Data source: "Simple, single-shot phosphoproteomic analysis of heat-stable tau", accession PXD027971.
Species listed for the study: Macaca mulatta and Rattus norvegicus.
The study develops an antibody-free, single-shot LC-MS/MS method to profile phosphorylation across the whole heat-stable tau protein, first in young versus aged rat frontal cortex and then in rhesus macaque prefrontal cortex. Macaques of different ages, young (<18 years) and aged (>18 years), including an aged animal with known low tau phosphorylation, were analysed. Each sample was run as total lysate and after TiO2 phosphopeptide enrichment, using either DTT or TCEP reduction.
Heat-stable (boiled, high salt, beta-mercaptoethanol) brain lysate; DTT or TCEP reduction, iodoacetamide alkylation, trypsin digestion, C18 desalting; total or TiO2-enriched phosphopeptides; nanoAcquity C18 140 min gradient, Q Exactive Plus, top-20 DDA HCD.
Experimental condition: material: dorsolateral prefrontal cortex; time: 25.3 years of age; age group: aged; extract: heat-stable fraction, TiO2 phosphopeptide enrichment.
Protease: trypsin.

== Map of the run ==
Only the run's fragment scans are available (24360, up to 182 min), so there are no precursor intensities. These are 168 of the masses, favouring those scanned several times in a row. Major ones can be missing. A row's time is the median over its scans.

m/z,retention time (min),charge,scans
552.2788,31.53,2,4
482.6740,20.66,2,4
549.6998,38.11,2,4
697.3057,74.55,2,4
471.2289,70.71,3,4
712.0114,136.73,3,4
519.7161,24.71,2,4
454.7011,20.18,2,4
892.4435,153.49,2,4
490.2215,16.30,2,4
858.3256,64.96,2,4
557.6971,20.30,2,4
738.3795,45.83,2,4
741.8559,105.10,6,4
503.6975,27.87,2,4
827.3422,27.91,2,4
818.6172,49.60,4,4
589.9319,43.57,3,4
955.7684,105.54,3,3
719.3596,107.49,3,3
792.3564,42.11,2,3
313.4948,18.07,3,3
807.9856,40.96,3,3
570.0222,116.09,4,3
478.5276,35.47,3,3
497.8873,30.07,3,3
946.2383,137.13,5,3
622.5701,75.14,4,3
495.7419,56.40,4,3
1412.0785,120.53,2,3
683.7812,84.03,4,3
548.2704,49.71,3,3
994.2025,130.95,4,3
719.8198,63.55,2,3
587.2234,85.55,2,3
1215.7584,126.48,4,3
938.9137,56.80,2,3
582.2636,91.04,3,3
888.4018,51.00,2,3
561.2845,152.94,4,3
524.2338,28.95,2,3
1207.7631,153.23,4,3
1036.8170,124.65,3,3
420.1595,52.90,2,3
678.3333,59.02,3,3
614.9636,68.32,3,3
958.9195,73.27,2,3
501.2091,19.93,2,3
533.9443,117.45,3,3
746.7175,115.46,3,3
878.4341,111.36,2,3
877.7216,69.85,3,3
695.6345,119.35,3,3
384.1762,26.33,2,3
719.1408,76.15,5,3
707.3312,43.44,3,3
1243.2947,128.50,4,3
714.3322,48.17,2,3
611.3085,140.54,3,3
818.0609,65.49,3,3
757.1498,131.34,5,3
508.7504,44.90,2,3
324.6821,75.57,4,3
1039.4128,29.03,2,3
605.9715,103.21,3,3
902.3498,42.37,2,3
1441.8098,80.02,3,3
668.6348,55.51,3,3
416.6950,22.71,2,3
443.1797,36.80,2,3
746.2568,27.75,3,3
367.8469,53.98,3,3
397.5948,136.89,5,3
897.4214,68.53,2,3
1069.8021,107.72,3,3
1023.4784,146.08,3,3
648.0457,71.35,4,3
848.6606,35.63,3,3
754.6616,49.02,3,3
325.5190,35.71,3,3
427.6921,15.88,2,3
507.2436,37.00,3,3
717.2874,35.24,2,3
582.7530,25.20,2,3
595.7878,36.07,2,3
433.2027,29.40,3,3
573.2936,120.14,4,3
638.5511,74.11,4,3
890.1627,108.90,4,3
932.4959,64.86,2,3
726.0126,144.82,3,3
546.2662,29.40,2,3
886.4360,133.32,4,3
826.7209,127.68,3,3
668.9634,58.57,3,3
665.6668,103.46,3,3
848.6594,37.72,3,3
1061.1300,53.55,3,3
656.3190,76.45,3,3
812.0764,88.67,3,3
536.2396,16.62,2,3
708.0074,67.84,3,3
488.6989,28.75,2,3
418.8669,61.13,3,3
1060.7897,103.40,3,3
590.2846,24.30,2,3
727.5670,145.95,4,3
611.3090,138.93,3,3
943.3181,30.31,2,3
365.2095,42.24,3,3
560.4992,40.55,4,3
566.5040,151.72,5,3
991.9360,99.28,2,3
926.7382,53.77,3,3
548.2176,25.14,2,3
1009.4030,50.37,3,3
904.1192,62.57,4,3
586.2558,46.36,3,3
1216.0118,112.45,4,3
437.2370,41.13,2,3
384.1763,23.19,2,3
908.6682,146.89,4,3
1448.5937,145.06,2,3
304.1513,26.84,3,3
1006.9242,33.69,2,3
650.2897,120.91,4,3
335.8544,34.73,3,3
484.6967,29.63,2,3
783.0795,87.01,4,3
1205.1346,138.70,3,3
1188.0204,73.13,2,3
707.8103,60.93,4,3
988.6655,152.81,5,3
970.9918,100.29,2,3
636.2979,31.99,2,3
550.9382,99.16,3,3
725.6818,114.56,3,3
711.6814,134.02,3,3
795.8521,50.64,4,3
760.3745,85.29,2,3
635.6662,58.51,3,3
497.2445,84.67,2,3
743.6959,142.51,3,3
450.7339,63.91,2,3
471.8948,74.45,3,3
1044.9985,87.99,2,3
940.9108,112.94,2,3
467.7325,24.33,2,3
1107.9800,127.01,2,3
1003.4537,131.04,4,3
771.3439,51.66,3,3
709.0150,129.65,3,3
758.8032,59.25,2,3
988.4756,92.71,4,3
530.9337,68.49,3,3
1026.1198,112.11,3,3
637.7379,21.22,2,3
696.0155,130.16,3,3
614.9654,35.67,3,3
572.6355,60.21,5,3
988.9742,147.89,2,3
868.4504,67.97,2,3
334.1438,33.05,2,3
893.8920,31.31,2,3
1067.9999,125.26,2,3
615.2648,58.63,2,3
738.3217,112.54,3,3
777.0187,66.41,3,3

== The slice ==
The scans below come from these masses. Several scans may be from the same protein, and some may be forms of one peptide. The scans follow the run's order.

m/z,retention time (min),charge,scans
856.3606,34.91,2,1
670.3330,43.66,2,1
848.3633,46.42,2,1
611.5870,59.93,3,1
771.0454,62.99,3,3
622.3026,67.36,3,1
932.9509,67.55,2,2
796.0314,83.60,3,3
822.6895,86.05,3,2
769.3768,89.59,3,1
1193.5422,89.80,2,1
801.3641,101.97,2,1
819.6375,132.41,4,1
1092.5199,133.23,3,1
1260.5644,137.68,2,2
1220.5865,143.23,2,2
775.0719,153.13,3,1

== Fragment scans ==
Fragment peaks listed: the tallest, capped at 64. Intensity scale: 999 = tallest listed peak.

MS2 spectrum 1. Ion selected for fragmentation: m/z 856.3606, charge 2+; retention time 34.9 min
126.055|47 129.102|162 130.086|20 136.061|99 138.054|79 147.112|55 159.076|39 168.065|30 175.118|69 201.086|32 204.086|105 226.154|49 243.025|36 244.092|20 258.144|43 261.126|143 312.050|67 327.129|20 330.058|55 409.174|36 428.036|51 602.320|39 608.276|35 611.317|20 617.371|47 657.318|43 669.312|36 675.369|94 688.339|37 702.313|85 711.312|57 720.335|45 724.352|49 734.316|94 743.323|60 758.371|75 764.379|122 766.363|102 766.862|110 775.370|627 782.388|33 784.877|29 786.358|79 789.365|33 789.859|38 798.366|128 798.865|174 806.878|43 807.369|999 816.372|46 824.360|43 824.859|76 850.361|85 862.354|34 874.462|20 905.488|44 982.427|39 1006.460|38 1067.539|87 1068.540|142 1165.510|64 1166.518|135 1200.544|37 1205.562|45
What each peak is: 129.10 y1-H2O | 130.09 y1-NH3 | 147.11 y1 | 409.17 y3 | 608.28 b7-H3PO4 | 657.32 y11²⁺ | 720.34 y13-H3PO4²⁺ | 734.32 b14-H3PO4²⁺ | 764.38 b8-H3PO4 | 786.36 y7-CH4SO | 807.37 precursor-H3PO4²⁺ | 824.36 precursor-CH4SO²⁺ | 824.86 precursor-CH4SO²⁺+i | 850.36 y7 | 862.35 b8 | 1006.46 y8 | 1200.54 y10 | 1205.56 b12-H3PO4
Shortlist: {"SSGS[+79.9663]LGHRPSQEM[+15.9949]DK": "85%", "S[+79.9663]SGSLGHRPSQEM[+15.9949]DK": "15%"}

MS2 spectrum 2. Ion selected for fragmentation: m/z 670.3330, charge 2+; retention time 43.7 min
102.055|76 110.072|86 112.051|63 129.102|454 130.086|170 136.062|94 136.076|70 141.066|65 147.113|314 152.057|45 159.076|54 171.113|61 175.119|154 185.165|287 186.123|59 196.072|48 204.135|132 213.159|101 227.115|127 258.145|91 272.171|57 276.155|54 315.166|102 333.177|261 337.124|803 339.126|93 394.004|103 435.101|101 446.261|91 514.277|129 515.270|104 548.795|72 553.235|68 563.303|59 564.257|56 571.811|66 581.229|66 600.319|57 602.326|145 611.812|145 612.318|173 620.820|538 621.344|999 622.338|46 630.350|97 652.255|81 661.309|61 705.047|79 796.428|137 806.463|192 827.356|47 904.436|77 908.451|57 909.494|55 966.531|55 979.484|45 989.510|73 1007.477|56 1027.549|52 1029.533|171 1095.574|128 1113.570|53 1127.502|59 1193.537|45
What each peak is: 102.06 immonium E | 129.10 y1-H2O | 130.09 y1-NH3 | 147.11 y1 | 185.17 a2 | 213.16 b2 | 258.15 y2-H2O | 276.16 y2 | 315.17 y3-H2O | 333.18 y3 | 446.26 y4 | 515.27 y9-H3PO4²⁺ | 564.26 y9²⁺ | 571.81 y10-H3PO4²⁺ | 621.34 precursor-H3PO4²⁺ | 796.43 b7-H3PO4 | 966.53 b9-H3PO4 | 1029.53 y9-H3PO4 | 1095.57 b10-H3PO4 | 1127.50 y9
Shortlist: {"VITQRS[+79.9663]EIGEK": "70%", "VIT[+79.9663]QRSEIGEK": "30%"}

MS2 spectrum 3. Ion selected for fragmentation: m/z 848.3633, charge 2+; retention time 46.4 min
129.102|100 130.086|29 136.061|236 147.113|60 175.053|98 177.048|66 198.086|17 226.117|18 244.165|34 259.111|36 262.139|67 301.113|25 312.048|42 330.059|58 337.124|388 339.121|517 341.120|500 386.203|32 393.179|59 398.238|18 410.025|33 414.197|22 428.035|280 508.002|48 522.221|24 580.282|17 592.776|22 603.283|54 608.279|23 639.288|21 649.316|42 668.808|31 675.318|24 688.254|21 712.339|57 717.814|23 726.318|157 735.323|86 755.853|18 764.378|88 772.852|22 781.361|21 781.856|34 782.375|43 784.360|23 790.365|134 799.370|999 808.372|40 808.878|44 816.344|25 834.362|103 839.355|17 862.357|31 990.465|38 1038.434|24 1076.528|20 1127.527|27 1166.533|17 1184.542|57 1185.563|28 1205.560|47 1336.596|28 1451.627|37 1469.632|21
Against scan 1, this peptide measures about 15.99 Da lighter. The peaks in common include scan 1's b8 and y1. Moved by the same mass, divided by the ion's charge: that scan's y3 to 393.18, y7 to 834.36, y8 to 990.47, y10 to 1184.54, y11²⁺ to 649.32.
What each peak is: 129.10 y1-H2O | 130.09 y1-NH3 | 147.11 y1 | 262.14 y2 | 301.11 b4-H3PO4 | 393.18 y3 | 414.20 b5-H3PO4 | 522.22 y4 | 592.78 y10²⁺ | 603.28 b12-H3PO4²⁺ | 608.28 b7-H3PO4 | 649.32 y11²⁺ | 668.81 b13-H3PO4²⁺ | 688.25 int(PSQEMD) | 712.34 y13-H3PO4²⁺ | 726.32 b14-H3PO4²⁺ | 755.85 y14-H3PO4²⁺ | 764.38 b8-H3PO4 | 799.37 precursor-H3PO4²⁺ | 834.36 y7 | 839.36 precursor-H2O²⁺ | 862.36 b8 | 990.47 y8 | 1076.53 b11-H3PO4 | 1127.53 y9 | 1166.53 y10-H2O | 1184.54 y10 | 1205.56 b12-H3PO4 | 1336.60 b13-H3PO4 | 1451.63 b14-H3PO4
Shortlist: {"SSGS[+79.9663]LGHRPSQEMDK": "98%"}

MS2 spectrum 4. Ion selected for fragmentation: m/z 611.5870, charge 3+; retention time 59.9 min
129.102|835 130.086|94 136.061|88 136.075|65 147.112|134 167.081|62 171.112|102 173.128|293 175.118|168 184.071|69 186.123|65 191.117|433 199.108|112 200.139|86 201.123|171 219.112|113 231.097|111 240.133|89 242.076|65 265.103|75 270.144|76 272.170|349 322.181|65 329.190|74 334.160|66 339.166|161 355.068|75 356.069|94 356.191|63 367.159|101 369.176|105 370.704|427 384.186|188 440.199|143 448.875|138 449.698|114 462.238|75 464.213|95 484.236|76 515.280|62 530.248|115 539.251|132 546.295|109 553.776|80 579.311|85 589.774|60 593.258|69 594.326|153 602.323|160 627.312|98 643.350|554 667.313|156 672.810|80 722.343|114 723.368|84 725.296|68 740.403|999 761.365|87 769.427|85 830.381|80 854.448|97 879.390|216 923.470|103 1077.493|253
What each peak is: 175.12 y1 | 191.12 a2 | 219.11 b2 | 272.17 y2 | 334.16 y5²⁺ | 384.19 y3-NH3 | 440.20 y7²⁺ | 530.25 y4 | 539.25 y9²⁺ | 589.77 y10²⁺ | 667.31 y5 | 672.81 y12-H3PO4²⁺ | 879.39 y7 | 1077.49 y9
Shortlist: {"AFGDS[+79.9663]PTPTPDHEEPR": "95%"}

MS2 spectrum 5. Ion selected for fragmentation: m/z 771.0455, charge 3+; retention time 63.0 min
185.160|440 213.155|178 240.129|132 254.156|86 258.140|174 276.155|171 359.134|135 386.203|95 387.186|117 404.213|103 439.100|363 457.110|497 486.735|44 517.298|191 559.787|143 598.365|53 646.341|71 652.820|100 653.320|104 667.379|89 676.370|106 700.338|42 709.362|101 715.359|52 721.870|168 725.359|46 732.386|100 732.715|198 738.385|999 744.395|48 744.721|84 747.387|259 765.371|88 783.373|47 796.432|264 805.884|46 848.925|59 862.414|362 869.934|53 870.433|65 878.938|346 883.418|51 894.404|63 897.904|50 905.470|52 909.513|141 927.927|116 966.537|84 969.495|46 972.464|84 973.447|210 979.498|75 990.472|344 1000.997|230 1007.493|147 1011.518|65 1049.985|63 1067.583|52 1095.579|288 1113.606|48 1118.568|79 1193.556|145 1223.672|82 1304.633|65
What each peak is: 276.16 y2 | 386.20 y3-H2O | 387.19 y3-NH3 | 404.21 y3 | 486.74 y8-H2O²⁺ | 517.30 y4 | 559.79 y9²⁺ | 598.37 b5 | 646.34 y5 | 652.82 y11²⁺ | 653.32 y11²⁺+i | 676.37 b12-H3PO4²⁺ | 709.36 y12²⁺ | 725.36 b12²⁺ | 738.39 precursor-H3PO4³⁺ | 747.39 y6 | 765.37 b6 | 796.43 b7-H3PO4 | 848.93 b15-H3PO4²⁺ | 862.41 y7 | 894.40 b7 | 905.47 b16-H3PO4²⁺ | 909.51 b8-H3PO4 | 966.54 b9-H3PO4 | 969.50 b17-H3PO4²⁺ | 972.46 y8-H2O | 973.45 y8-NH3 | 979.50 a8 | 990.47 y8 | 1001.00 y17-H3PO4²⁺ | 1007.49 b8 | 1049.99 y17²⁺ | 1095.58 b10-H3PO4 | 1118.57 y9 | 1193.56 b10 | 1223.67 b11-H3PO4 | 1304.63 y11
Shortlist: {"VITQRS[+79.9663]EIGEKQDTELQEK": "95%"}

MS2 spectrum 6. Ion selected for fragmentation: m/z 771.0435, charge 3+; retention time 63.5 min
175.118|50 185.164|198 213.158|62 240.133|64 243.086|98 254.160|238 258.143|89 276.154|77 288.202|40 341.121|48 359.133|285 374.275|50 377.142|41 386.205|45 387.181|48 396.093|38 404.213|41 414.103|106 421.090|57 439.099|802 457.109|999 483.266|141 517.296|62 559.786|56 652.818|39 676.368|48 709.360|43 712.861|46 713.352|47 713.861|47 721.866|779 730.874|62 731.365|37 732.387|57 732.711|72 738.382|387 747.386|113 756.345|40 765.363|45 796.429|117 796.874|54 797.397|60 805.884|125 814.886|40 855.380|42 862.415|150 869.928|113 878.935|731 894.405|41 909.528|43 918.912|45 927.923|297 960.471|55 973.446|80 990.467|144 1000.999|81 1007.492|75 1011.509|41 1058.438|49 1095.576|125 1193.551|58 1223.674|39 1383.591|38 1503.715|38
What each peak is: 185.16 a2 | 213.16 b2 | 258.14 y2-H2O | 276.15 y2 | 386.21 y3-H2O | 404.21 y3 | 517.30 y4 | 559.79 y9²⁺ | 652.82 y11²⁺ | 676.37 b12-H3PO4²⁺ | 709.36 y12²⁺ | 738.38 precursor-H3PO4³⁺ | 747.39 y6 | 765.36 b6 | 796.43 b7-H3PO4 | 862.42 y7 | 894.41 b7 | 973.45 y8-NH3 | 990.47 y8 | 1001.00 y17-H3PO4²⁺ | 1007.49 b8 | 1095.58 b10-H3PO4 | 1193.55 b10 | 1223.67 b11-H3PO4
Shortlist: {"VIT[+79.9663]QRSEIGEKQDTELQEK": "50%", "VITQRS[+79.9663]EIGEKQDTELQEK": "50%"}

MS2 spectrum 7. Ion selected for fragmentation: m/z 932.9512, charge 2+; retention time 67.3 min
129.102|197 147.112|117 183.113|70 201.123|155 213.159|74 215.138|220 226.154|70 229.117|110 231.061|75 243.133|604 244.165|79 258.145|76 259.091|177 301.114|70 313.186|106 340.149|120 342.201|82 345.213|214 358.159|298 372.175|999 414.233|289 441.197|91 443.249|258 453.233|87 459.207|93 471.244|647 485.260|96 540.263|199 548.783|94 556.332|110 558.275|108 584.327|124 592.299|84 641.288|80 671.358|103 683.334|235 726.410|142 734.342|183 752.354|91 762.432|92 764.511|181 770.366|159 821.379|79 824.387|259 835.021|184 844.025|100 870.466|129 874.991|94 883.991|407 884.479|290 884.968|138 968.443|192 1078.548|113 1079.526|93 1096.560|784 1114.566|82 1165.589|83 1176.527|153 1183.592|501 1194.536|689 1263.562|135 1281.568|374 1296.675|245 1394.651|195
What each peak is: 129.10 y1-H2O | 147.11 y1 | 183.11 int(LS-H2O) | 201.12 int(LS) | 213.16 int(VL) | 215.14 a2 | 229.12 int(EV) | 243.13 b2 | 259.09 int(EE) | 313.19 int(PSK) | 340.15 int(EEV-H2O) | 342.20 int(EVL) | 345.21 y3 | 358.16 int(EEV) | 372.18 b3 | 414.23 y4-H3PO4 | 443.25 a4 | 453.23 b4-H2O | 471.24 b4 | 548.78 y11-H3PO4²⁺ | 556.33 a5 | 584.33 b5 | 592.30 y12-H3PO4²⁺ | 641.29 y12²⁺ | 671.36 b6 | 726.41 y7-H3PO4 | 824.39 y7 | 870.47 y9-H3PO4 | 968.44 y9 | 1096.56 y11-H3PO4 | 1176.53 y11-H2O | 1183.59 y12-H3PO4 | 1194.54 y11 | 1263.56 y12-H2O | 1281.57 y12 | 1296.68 y13-H3PO4 | 1394.65 y13
Shortlist: {"IEEVLSPEGSPSKS[+79.9663]PTK": "95%"}

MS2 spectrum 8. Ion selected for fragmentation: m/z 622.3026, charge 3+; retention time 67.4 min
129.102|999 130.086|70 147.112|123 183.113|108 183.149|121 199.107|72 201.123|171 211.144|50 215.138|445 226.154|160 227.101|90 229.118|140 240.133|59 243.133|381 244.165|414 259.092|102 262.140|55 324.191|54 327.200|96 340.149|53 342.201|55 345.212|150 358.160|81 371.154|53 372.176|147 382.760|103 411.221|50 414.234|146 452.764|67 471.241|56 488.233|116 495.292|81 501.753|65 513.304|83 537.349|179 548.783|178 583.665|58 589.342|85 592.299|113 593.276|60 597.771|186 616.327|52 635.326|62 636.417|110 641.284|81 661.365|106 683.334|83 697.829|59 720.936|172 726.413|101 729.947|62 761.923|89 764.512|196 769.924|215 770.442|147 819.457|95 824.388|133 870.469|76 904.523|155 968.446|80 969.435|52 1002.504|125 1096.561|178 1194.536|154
The same neutral mass as scan 7, in a different charge state and at about the same time. Shared peaks include that scan's b3, b4, y1, y3, y7, y9, y11 and y12²⁺.
What each peak is: 129.10 y1-H2O | 130.09 y1-NH3 | 147.11 y1 | 215.14 a2 | 243.13 b2 | 324.19 int(EVL-H2O) | 327.20 y3-H2O | 340.15 int(EEV-H2O) | 342.20 int(EVL) | 345.21 y3 | 358.16 int(EEV) | 371.15 int(SPEG) | 372.18 b3 | 414.23 y4-H3PO4 | 471.24 b4 | 548.78 y11-H3PO4²⁺ | 592.30 y12-H3PO4²⁺ | 597.77 y11²⁺ | 641.28 y12²⁺ | 697.83 y13²⁺ | 726.41 y7-H3PO4 | 824.39 y7 | 870.47 y9-H3PO4 | 968.45 y9 | 1096.56 y11-H3PO4 | 1194.54 y11
Shortlist: {"IEEVLSPEGSPSKS[+79.9663]PTK": "95%"}

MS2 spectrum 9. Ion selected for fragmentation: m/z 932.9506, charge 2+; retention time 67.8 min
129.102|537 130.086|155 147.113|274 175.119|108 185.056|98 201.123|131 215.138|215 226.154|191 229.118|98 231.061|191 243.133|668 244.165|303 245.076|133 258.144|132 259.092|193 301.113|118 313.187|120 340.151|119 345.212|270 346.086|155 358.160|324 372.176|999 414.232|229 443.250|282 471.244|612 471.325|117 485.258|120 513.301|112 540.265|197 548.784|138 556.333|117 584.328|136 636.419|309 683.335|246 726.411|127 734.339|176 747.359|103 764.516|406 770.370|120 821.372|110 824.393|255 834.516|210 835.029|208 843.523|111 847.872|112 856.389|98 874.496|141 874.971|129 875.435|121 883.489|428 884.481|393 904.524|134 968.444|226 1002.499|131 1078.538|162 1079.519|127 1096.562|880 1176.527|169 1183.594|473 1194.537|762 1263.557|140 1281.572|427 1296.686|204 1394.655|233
The same neutral mass as scan 8, at another charge and at about the same time. Recurring here: scan 8's b2, b3, b4, y1, y3, y7, y9 and y11.
What each peak is: 129.10 y1-H2O | 130.09 y1-NH3 | 147.11 y1 | 201.12 int(LS) | 215.14 a2 | 229.12 int(EV) | 243.13 b2 | 259.09 int(EE) | 313.19 int(PSK) | 340.15 int(EEV-H2O) | 345.21 y3 | 358.16 int(EEV) | 372.18 b3 | 414.23 y4-H3PO4 | 443.25 a4 | 471.24 b4 | 548.78 y11-H3PO4²⁺ | 556.33 a5 | 584.33 b5 | 726.41 y7-H3PO4 | 747.36 y14²⁺ | 824.39 y7 | 968.44 y9 | 1096.56 y11-H3PO4 | 1176.53 y11-H2O | 1183.59 y12-H3PO4 | 1194.54 y11 | 1263.56 y12-H2O | 1281.57 y12 | 1296.69 y13-H3PO4 | 1394.66 y13
Shortlist: {"IEEVLSPEGSPSKS[+79.9663]PTK": "95%"}

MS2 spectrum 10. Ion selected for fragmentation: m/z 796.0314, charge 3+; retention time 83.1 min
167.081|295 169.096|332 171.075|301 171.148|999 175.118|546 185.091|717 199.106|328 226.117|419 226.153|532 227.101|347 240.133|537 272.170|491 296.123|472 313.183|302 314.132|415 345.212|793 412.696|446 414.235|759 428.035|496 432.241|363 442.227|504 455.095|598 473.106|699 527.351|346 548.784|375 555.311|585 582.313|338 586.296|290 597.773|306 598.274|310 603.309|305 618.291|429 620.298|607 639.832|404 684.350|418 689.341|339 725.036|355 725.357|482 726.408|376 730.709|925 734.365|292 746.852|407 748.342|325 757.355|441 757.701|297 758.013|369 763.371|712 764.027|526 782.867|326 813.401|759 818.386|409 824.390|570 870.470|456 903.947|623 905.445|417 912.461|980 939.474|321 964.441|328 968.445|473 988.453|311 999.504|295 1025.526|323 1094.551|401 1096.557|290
Relative to scan 7, this peptide measures about 521.18 Da heavier. The peaks in common include scan 7's y3, y7 and y9.
What each peak is: 167.08 b2-H2O | 185.09 b2 | 296.12 b3-H2O | 313.18 int(PSK) | 314.13 b3 | 345.21 y3 | 412.70 y7²⁺ | 414.24 y4-H3PO4 | 442.23 b4 | 548.78 y11-H3PO4²⁺ | 555.31 b5 | 597.77 y11²⁺ | 598.27 y11²⁺+i | 684.35 b6 | 689.34 b13-H3PO4²⁺ | 726.41 y7-H3PO4 | 763.37 precursor-H3PO4³⁺ | 813.40 b7 | 824.39 y7 | 870.47 y9-H3PO4 | 912.46 b8 | 968.45 y9 | 999.50 y10-H3PO4 | 1096.56 y11-H3PO4
Shortlist: {"SPEKIEEVLS[+79.9663]PEGSPSKS[+79.9663]PTK": "80%", "SPEKIEEVLS[+79.9663]PEGSPS[+79.9663]KSPTK": "15%"}

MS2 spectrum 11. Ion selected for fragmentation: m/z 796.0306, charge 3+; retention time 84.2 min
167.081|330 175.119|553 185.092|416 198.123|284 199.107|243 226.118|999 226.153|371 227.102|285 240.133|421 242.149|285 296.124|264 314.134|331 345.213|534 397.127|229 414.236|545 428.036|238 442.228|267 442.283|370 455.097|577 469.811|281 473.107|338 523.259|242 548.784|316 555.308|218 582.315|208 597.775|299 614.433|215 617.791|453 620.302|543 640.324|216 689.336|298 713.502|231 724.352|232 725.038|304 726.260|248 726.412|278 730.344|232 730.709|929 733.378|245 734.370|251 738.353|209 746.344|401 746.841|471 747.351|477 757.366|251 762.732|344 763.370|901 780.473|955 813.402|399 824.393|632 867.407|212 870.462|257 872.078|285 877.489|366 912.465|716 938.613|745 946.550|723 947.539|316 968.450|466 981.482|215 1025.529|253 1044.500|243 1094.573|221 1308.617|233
Compared with scan 7, this peptide measures about 521.18 Da heavier. Shared peaks include that scan's y3, y7 and y9.
What each peak is: 167.08 b2-H2O | 185.09 b2 | 296.12 b3-H2O | 314.13 b3 | 345.21 y3 | 414.24 y4-H3PO4 | 442.23 b4 | 548.78 y11-H3PO4²⁺ | 555.31 b5 | 597.78 y11²⁺ | 689.34 b13-H3PO4²⁺ | 726.41 y7-H3PO4 | 738.35 y14-H3PO4²⁺ | 763.37 precursor-H3PO4³⁺ | 813.40 b7 | 824.39 y7 | 867.41 y16-H3PO4²⁺ | 870.46 y9-H3PO4 | 912.47 b8 | 968.45 y9 | 1094.57 b10-H3PO4
Shortlist: {"SPEKIEEVLS[+79.9663]PEGSPSKS[+79.9663]PTK": "95%"}

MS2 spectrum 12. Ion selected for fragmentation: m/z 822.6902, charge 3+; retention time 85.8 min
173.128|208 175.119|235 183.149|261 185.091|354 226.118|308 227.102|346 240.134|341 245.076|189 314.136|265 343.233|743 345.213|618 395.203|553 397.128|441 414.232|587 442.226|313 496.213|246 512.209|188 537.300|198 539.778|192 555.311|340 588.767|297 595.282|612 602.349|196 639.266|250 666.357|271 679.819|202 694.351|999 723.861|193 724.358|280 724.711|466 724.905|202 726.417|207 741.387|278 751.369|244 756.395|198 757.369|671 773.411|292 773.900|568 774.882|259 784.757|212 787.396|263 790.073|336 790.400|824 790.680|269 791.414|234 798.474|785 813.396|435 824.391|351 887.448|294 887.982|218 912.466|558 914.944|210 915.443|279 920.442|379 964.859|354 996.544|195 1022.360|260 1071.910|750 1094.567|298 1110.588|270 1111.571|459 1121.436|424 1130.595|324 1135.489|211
Relative to scan 11, the neutral mass is about 79.98 Da heavier. Shared peaks include scan 11's b2, b3, b4, b5, b7, b8, y3 and y7.
What each peak is: 185.09 b2 | 314.14 b3 | 345.21 y3 | 414.23 y4-H3PO4 | 442.23 b4 | 512.21 y4 | 537.30 b5-H2O | 555.31 b5 | 588.77 y11-H3PO4²⁺ | 726.42 y7-H3PO4 | 813.40 b7 | 824.39 y7 | 912.47 b8 | 1094.57 b10-H3PO4
Shortlist: {"SPEKIEEVLS[+79.9663]PEGS[+79.9663]PSKS[+79.9663]PTK": "95%"}

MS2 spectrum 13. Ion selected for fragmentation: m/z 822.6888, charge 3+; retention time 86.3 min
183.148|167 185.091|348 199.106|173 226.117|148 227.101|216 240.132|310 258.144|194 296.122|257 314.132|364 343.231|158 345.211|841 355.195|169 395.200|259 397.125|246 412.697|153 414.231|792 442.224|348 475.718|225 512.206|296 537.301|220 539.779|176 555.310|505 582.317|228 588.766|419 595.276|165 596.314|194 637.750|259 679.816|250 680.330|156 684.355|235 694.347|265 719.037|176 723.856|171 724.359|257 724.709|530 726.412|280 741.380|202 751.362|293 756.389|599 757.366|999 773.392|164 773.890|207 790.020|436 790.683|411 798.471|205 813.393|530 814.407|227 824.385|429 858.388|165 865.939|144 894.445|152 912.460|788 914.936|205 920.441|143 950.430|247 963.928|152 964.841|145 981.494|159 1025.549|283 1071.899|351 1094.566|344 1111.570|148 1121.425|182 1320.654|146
The same precursor as scan 12. Recurring here: that scan's b3, b4, b5, b7, b8, y3, y4 and y7.
What each peak is: 185.09 b2 | 199.11 int(PT) | 227.10 int(PE) | 240.13 int(EK-H2O) | 258.14 int(EK) | 296.12 b3-H2O | 314.13 b3 | 345.21 y3 | 355.20 int(PEK) | 412.70 y7²⁺ | 414.23 y4-H3PO4 | 442.22 b4 | 475.72 y9-H3PO4²⁺ | 512.21 y4 | 537.30 b5-H2O | 555.31 b5 | 588.77 y11-H3PO4²⁺ | 596.31 b11-H3PO4²⁺ | 637.75 y11²⁺ | 684.36 b6 | 726.41 y7-H3PO4 | 790.02 precursor-H3PO4³⁺ | 813.39 b7 | 824.39 y7 | 894.45 b8-H2O | 912.46 b8 | 950.43 y9-H3PO4 | 963.93 y17-H3PO4²⁺ | 1025.55 b9 | 1094.57 b10-H3PO4 | 1320.65 b12-H3PO4
Shortlist: {"SPEKIEEVLS[+79.9663]PEGS[+79.9663]PSKS[+79.9663]PTK": "98%"}

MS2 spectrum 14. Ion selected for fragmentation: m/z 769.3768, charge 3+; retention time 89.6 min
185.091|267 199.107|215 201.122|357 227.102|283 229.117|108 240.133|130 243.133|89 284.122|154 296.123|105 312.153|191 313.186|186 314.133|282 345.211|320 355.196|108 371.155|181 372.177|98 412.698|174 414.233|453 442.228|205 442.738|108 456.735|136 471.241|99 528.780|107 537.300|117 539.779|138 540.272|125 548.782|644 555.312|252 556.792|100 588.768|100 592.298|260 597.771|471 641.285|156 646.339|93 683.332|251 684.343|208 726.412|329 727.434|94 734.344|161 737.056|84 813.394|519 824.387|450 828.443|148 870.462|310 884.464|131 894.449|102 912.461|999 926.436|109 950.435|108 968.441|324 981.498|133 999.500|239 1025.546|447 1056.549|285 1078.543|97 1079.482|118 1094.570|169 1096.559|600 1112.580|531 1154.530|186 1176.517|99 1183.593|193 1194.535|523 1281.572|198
Relative to scan 11, the neutral mass is about 79.96 Da lighter. The peaks in common include scan 11's b4, b5, b7, b8, y3, y7, y9 and y11²⁺.
What each peak is: 185.09 b2 | 199.11 int(PT) | 201.12 int(LS) | 227.10 int(PE) | 229.12 int(EV) | 243.13 int(IE) | 284.12 int(PEG) | 296.12 b3-H2O | 313.19 int(PSK) | 314.13 b3 | 345.21 y3 | 355.20 int(PEK) | 371.16 int(SPEG) | 372.18 int(IEE) | 412.70 y7²⁺ | 414.23 y4-H3PO4 | 442.23 b4 | 456.74 b8²⁺ | 471.24 int(IEEV) | 537.30 b5-H2O | 548.78 y11-H3PO4²⁺ | 555.31 b5 | 556.79 b10²⁺ | 588.77 y11-H2O²⁺ | 592.30 y12-H3PO4²⁺ | 597.77 y11²⁺ | 641.29 y12²⁺ | 726.41 y7-H3PO4 | 813.39 b7 | 824.39 y7 | 870.46 y9-H3PO4 | 884.46 a8 | 894.45 b8-H2O | 912.46 b8 | 950.44 y9-H2O | 968.44 y9 | 999.50 y10-H3PO4 | 1025.55 b9 | 1094.57 b10-H2O | 1096.56 y11-H3PO4 | 1112.58 b10 | 1176.52 y11-H2O | 1183.59 y12-H3PO4 | 1194.54 y11 | 1281.57 y12
Shortlist: {"SPEKIEEVLSPEGSPSKS[+79.9663]PTK": "95%"}

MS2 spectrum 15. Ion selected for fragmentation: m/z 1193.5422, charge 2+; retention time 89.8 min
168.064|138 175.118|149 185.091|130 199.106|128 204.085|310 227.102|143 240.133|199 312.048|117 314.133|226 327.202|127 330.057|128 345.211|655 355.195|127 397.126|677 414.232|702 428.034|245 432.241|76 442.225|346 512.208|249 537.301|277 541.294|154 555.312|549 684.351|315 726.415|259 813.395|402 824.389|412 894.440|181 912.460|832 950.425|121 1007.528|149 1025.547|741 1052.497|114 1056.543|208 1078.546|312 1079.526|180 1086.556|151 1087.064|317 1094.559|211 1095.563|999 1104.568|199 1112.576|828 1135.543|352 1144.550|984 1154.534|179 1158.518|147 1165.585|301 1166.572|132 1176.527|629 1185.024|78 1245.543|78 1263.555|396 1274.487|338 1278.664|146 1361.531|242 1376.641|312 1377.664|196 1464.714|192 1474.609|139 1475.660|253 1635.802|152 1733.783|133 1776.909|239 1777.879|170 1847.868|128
Same neutral mass as scan 11, at another charge, but 6 min later. A modification may sit on another residue here, which would move the fragments between the two sites. Recurring here: that scan's b2, b3, b4, b5, b7, b8, y3 and y7.
What each peak is: 185.09 b2 | 199.11 int(PT) | 227.10 int(PE) | 314.13 b3 | 327.20 y3-H2O | 345.21 y3 | 355.20 int(PEK) | 414.23 y4-H3PO4 | 442.23 b4 | 512.21 y4 | 537.30 b5-H2O | 555.31 b5 | 684.35 b6 | 726.42 y7-H3PO4 | 813.40 b7 | 824.39 y7 | 894.44 b8-H2O | 912.46 b8 | 950.43 y9-H3PO4 | 1007.53 b9-H2O | 1025.55 b9 | 1052.50 y19-H3PO4²⁺ | 1094.56 b10-H2O | 1095.56 b10-NH3 | 1112.58 b10 | 1144.55 precursor-H3PO4²⁺ | 1176.53 y11-H3PO4 | 1185.02 precursor-NH3²⁺ | 1263.56 y12-H3PO4 | 1274.49 y11 | 1361.53 y12 | 1376.64 y13-H3PO4 | 1377.66 b13-H2O | 1464.71 b14-H3PO4 | 1474.61 y13 | 1733.78 y16-H3PO4 | 1776.91 b17-H3PO4
Shortlist: {"SPEKIEEVLSPEGS[+79.9663]PSKS[+79.9663]PTK": "95%"}

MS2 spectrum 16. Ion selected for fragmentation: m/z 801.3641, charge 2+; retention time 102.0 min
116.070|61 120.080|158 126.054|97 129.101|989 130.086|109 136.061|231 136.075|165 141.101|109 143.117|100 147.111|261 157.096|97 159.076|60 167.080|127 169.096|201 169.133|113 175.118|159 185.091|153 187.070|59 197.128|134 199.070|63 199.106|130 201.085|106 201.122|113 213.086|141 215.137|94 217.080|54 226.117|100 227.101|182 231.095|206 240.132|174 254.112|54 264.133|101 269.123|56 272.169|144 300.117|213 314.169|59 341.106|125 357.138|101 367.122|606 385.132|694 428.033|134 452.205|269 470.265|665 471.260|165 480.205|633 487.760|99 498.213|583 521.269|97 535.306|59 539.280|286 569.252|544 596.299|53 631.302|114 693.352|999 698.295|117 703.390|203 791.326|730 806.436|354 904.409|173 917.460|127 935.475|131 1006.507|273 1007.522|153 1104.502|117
What each peak is: 129.10 y1-H2O | 130.09 y1-NH3 | 147.11 y1 | 197.13 int(TL-H2O) | 199.07 int(DT-H2O) | 199.11 int(PE-CO) | 201.09 int(AE) | 215.14 int(TL) | 217.08 int(DT) | 227.10 int(PE) | 314.17 int(LAE) | 357.14 a4 | 367.12 b4-H2O | 385.13 b4 | 480.21 b5-H2O | 498.21 b5 | 539.28 y5-H3PO4 | 569.25 b6 | 596.30 y6-H3PO4 | 693.35 y7-H3PO4 | 698.30 b7 | 791.33 y7 | 806.44 y8-H3PO4 | 904.41 y8 | 935.48 y9-H3PO4 | 1006.51 y10-H3PO4
Shortlist: {"[-17.0265]-QGDTLAELPGS[+79.9663]PPEK": "90%"}

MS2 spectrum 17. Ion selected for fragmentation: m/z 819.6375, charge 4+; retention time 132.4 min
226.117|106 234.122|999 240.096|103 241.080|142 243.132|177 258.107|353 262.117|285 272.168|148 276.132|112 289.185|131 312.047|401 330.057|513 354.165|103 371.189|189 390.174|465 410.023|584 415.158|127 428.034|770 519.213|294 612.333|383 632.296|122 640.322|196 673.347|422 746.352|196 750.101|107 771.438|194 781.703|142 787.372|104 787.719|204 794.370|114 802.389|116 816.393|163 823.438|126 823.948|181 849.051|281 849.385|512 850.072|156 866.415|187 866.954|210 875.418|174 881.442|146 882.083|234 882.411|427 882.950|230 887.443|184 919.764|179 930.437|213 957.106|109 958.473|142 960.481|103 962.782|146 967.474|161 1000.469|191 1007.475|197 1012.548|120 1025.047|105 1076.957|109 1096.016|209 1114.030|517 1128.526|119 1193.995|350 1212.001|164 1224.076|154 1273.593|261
What each peak is: 234.12 a2 | 262.12 b2 | 289.19 y3 | 371.19 int(QEL) | 390.17 b3 | 519.21 b4 | 632.30 b5 | 640.32 y12²⁺ | 673.35 y7 | 746.35 y14²⁺ | 781.70 y21³⁺ | 849.05 y23³⁺ | 849.39 y23³⁺+i | 866.42 y16-NH3²⁺ | 882.08 y24³⁺ | 882.41 y24³⁺+i | 919.76 y25³⁺ | 930.44 y17-NH3²⁺ | 958.47 y18-H3PO4²⁺ | 962.78 y26³⁺ | 1007.48 y18²⁺ | 1128.53 y20²⁺ | 1224.08 y23-H3PO4²⁺ | 1273.59 y24-H3PO4²⁺
Shortlist: {"NFQELVSDSELHQEQPDILGRS[+79.9663]PASEAAK": "90%"}

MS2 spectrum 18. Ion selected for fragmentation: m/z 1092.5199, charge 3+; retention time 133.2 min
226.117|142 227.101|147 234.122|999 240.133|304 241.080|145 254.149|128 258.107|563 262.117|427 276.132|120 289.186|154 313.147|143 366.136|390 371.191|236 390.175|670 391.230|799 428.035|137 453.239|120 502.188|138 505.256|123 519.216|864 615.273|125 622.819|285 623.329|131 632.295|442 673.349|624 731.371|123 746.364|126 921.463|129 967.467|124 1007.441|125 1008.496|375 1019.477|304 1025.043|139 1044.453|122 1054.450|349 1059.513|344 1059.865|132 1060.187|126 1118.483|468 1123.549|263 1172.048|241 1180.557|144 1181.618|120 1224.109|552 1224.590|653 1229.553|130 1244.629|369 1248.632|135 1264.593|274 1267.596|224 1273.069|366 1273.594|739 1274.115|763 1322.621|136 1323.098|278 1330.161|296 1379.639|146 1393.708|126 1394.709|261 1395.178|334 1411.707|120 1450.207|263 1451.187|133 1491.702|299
The same neutral mass as scan 17, at another charge. The peaks in common include that scan's b2, b3, b4, b5, y3, y7 and y14²⁺.
What each peak is: 226.12 int(QP) | 234.12 a2 | 258.11 int(QE) | 262.12 b2 | 276.13 int(FQ) | 289.19 y3 | 371.19 int(QEL) | 390.18 b3 | 502.19 b4-NH3 | 505.26 y5 | 519.22 b4 | 615.27 b5-NH3 | 632.30 b5 | 673.35 y7 | 731.37 b6 | 746.36 y14²⁺ | 1059.87 precursor-H3PO4³⁺ | 1172.05 y21²⁺ | 1180.56 y22-H3PO4²⁺ | 1224.11 y23-H3PO4²⁺ | 1229.55 y22²⁺ | 1264.59 y23-NH3²⁺ | 1273.07 y23²⁺ | 1322.62 y24²⁺ | 1330.16 y25-H3PO4²⁺ | 1393.71 y14-H3PO4 | 1394.71 y26-H3PO4²⁺ | 1491.70 y14
Shortlist: {"NFQELVSDSELHQEQPDILGRS[+79.9663]PASEAAK": "85%"}

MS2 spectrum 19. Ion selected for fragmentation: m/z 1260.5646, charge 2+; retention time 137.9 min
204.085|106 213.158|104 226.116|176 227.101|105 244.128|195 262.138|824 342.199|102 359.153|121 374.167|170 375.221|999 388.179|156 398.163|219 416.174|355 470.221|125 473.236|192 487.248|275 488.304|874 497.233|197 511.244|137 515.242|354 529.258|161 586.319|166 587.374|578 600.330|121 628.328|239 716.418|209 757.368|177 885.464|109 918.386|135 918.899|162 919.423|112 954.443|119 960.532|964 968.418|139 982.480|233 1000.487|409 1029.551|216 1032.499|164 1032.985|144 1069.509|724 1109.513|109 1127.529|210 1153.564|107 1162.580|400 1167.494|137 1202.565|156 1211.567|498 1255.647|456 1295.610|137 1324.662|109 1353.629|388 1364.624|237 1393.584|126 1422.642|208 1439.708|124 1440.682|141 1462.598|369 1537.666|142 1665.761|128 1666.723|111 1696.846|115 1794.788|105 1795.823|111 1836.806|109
What each peak is: 213.16 int(VI) | 226.12 b3-H2O | 227.10 int(PE) | 244.13 b3 | 262.14 y2 | 342.20 int(VIE) | 359.15 b4 | 374.17 int(PFE) | 375.22 y3 | 388.18 a5 | 398.16 b5-H2O | 416.17 b5 | 473.24 int(PFEV) | 487.25 a6 | 488.30 y4 | 497.23 b6-H2O | 515.24 b6 | 586.32 int(PFEVI) | 587.37 y5 | 600.33 a7 | 628.33 b7 | 716.42 y6 | 757.37 b8 | 885.46 b9 | 918.39 b17-H3PO4²⁺ | 954.44 y16-H3PO4²⁺ | 960.53 y8 | 982.48 b10-H2O | 1000.49 b10 | 1029.55 y9-H3PO4 | 1032.50 y18-H3PO4²⁺ | 1069.51 b11-H3PO4 | 1109.51 y9-H2O | 1127.53 y9 | 1167.49 b11 | 1211.57 precursor-H3PO4²⁺ | 1255.65 y11-H3PO4 | 1295.61 b13-H3PO4 | 1353.63 y11 | 1393.58 b13 | 1422.64 y12-H3PO4 | 1462.60 b14-H3PO4 | 1537.67 y13-H3PO4 | 1665.76 y14-H3PO4
Shortlist: {"VSGDGVIEKDS[+79.9663]PES[+79.9663]PFEVIIDK": "99%"}

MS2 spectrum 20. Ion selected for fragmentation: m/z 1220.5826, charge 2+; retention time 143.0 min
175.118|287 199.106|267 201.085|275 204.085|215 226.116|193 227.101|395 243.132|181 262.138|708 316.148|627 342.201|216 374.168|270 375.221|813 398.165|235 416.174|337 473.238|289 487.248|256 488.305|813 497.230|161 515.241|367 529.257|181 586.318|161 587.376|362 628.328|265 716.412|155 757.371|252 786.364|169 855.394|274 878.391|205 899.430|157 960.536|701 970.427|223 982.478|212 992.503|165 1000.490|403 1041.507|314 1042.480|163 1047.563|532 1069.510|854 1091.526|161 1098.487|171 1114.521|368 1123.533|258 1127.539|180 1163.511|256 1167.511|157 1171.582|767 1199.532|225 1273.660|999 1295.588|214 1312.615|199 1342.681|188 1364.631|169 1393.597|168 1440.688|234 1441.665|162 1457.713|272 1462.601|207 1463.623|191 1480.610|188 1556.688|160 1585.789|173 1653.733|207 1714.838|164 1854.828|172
Against scan 19, the neutral mass is about 79.96 Da lighter. The peaks in common include that scan's b11, b13, y2, y3, y4, y5, y6 and y8. Moved by the same mass: that scan's y9 to 1047.56, y11 to 1273.66.
What each peak is: 199.11 int(PE-CO) | 226.12 b3-H2O | 227.10 int(PE) | 243.13 int(IE) | 262.14 y2 | 342.20 int(VIE) | 374.17 int(PFE) | 375.22 y3 | 398.17 b5-H2O | 416.17 b5 | 473.24 int(PFEV) | 487.25 a6 | 488.31 y4 | 497.23 b6-H2O | 515.24 b6 | 586.32 int(PFEVI) | 587.38 y5 | 628.33 b7 | 716.41 y6 | 757.37 b8 | 878.39 b17-H3PO4²⁺ | 960.54 y8 | 982.48 b10-H2O | 992.50 y18-H3PO4²⁺ | 1000.49 b10 | 1041.51 y18²⁺ | 1047.56 y9 | 1069.51 b11-H3PO4 | 1127.54 y20²⁺ | 1167.51 b11 | 1171.58 precursor-H3PO4²⁺ | 1273.66 y11 | 1295.59 b13-H3PO4 | 1342.68 y12-H3PO4 | 1393.60 b13 | 1440.69 y12 | 1457.71 y13-H3PO4 | 1462.60 b14-H2O | 1480.61 b14 | 1585.79 y14-H3PO4 | 1714.84 y15-H3PO4
Shortlist: {"VSGDGVIEKDS[+79.9663]PESPFEVIIDK": "99%"}

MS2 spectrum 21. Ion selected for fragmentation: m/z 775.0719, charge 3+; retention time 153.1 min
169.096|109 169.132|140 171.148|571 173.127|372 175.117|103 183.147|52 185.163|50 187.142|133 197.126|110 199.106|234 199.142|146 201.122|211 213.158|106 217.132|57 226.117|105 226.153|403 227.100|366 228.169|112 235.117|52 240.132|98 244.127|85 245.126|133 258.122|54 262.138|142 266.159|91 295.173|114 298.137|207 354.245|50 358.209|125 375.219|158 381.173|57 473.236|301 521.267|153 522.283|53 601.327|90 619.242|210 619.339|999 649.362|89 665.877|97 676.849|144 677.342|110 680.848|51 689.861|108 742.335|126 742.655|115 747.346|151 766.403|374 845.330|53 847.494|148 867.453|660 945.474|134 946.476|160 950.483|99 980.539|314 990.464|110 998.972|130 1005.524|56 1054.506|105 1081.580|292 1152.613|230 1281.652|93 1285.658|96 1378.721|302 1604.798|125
What each peak is: 171.15 a2 | 199.11 int(PE-CO) | 199.14 b2 | 217.13 int(FP-CO) | 226.15 int(KP) | 227.10 int(PE) | 228.17 int(VK) | 244.13 y2-H2O | 245.13 int(FP) | 262.14 y2 | 298.14 int(PEA) | 354.25 int(KPK) | 358.21 int(PFL) | 375.22 y3 | 473.24 b8²⁺ | 522.28 y4 | 601.33 y5-H2O | 619.24 int(PKS[+79.9663]PE) | 619.34 y5 | 680.85 y12-H2O²⁺ | 689.86 y12²⁺ | 766.40 y6 | 847.49 b8-H3PO4 | 867.45 y7 | 945.47 b8 | 946.48 b8+i | 980.54 y8 | 990.46 y17-NH3²⁺ | 998.97 y17²⁺ | 1054.51 y18-NH3²⁺ | 1081.58 y9 | 1152.61 y10 | 1281.65 y11 | 1378.72 y12 | 1604.80 y14
Shortlist: {"VVKPKS[+79.9663]PEPEATLTFPFLDK": "99%"}

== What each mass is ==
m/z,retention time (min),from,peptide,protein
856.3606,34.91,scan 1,SSGS[+79.9663]LGHRPSQEM[+15.9949]DK (site uncertain),CEP170
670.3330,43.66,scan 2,VITQRS[+79.9663]EIGEK (site uncertain),CEP170
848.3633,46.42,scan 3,SSGS[+79.9663]LGHRPSQEMDK,CEP170
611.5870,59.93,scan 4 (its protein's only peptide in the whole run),AFGDS[+79.9663]PTPTPDHEEPR,Pianp (rests on one peptide)
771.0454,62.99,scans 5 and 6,VITQRS[+79.9663]EIGEKQDTELQEK,CEP170
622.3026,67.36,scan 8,IEEVLSPEGSPSKS[+79.9663]PTK,ADD3
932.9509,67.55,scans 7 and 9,IEEVLSPEGSPSKS[+79.9663]PTK,ADD3
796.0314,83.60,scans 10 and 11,SPEKIEEVLS[+79.9663]PEGSPSKS[+79.9663]PTK,ADD3
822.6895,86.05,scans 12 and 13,SPEKIEEVLS[+79.9663]PEGS[+79.9663]PSKS[+79.9663]PTK,ADD3
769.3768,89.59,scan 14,SPEKIEEVLSPEGSPSKS[+79.9663]PTK,ADD3
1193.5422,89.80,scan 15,SPEKIEEVLSPEGS[+79.9663]PSKS[+79.9663]PTK,ADD3
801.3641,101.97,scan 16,[-17.0265]-QGDTLAELPGS[+79.9663]PPEK,Reticulon (G7NCQ8)
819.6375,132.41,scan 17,NFQELVSDSELHQEQPDILGRS[+79.9663]PASEAAK,Reticulon (G7NCQ8)
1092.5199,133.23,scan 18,NFQELVSDSELHQEQPDILGRS[+79.9663]PASEAAK,Reticulon (G7NCQ8)
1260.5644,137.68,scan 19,VSGDGVIEKDS[+79.9663]PES[+79.9663]PFEVIIDK,Reticulon (G7NCQ8)
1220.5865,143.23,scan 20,VSGDGVIEKDS[+79.9663]PESPFEVIIDK,Reticulon (G7NCQ8)
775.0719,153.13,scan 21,VVKPKS[+79.9663]PEPEATLTFPFLDK,LIMCH1

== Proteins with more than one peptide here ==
- Scans 1, 2, 3, 5 and 6: 3 peptides of Centrosomal protein of 170 kDa (CEP170, H9G2K0). These scans cover residues 463-477 and 662-680 of its 1594 residues.
- Scans 7, 8, 9, 10, 11, 12, 13, 14 and 15: 2 peptides of Gamma-adducin isoform b (ADD3, H9EUT6). These scans cover residues 632-652 of its 674 residues.
- Scans 16, 17, 18, 19 and 20: 3 peptides of Reticulon (EGK_06080, G7NCQ8). These scans cover residues 233-254, 443-457 and 554-582 of its 1030 residues.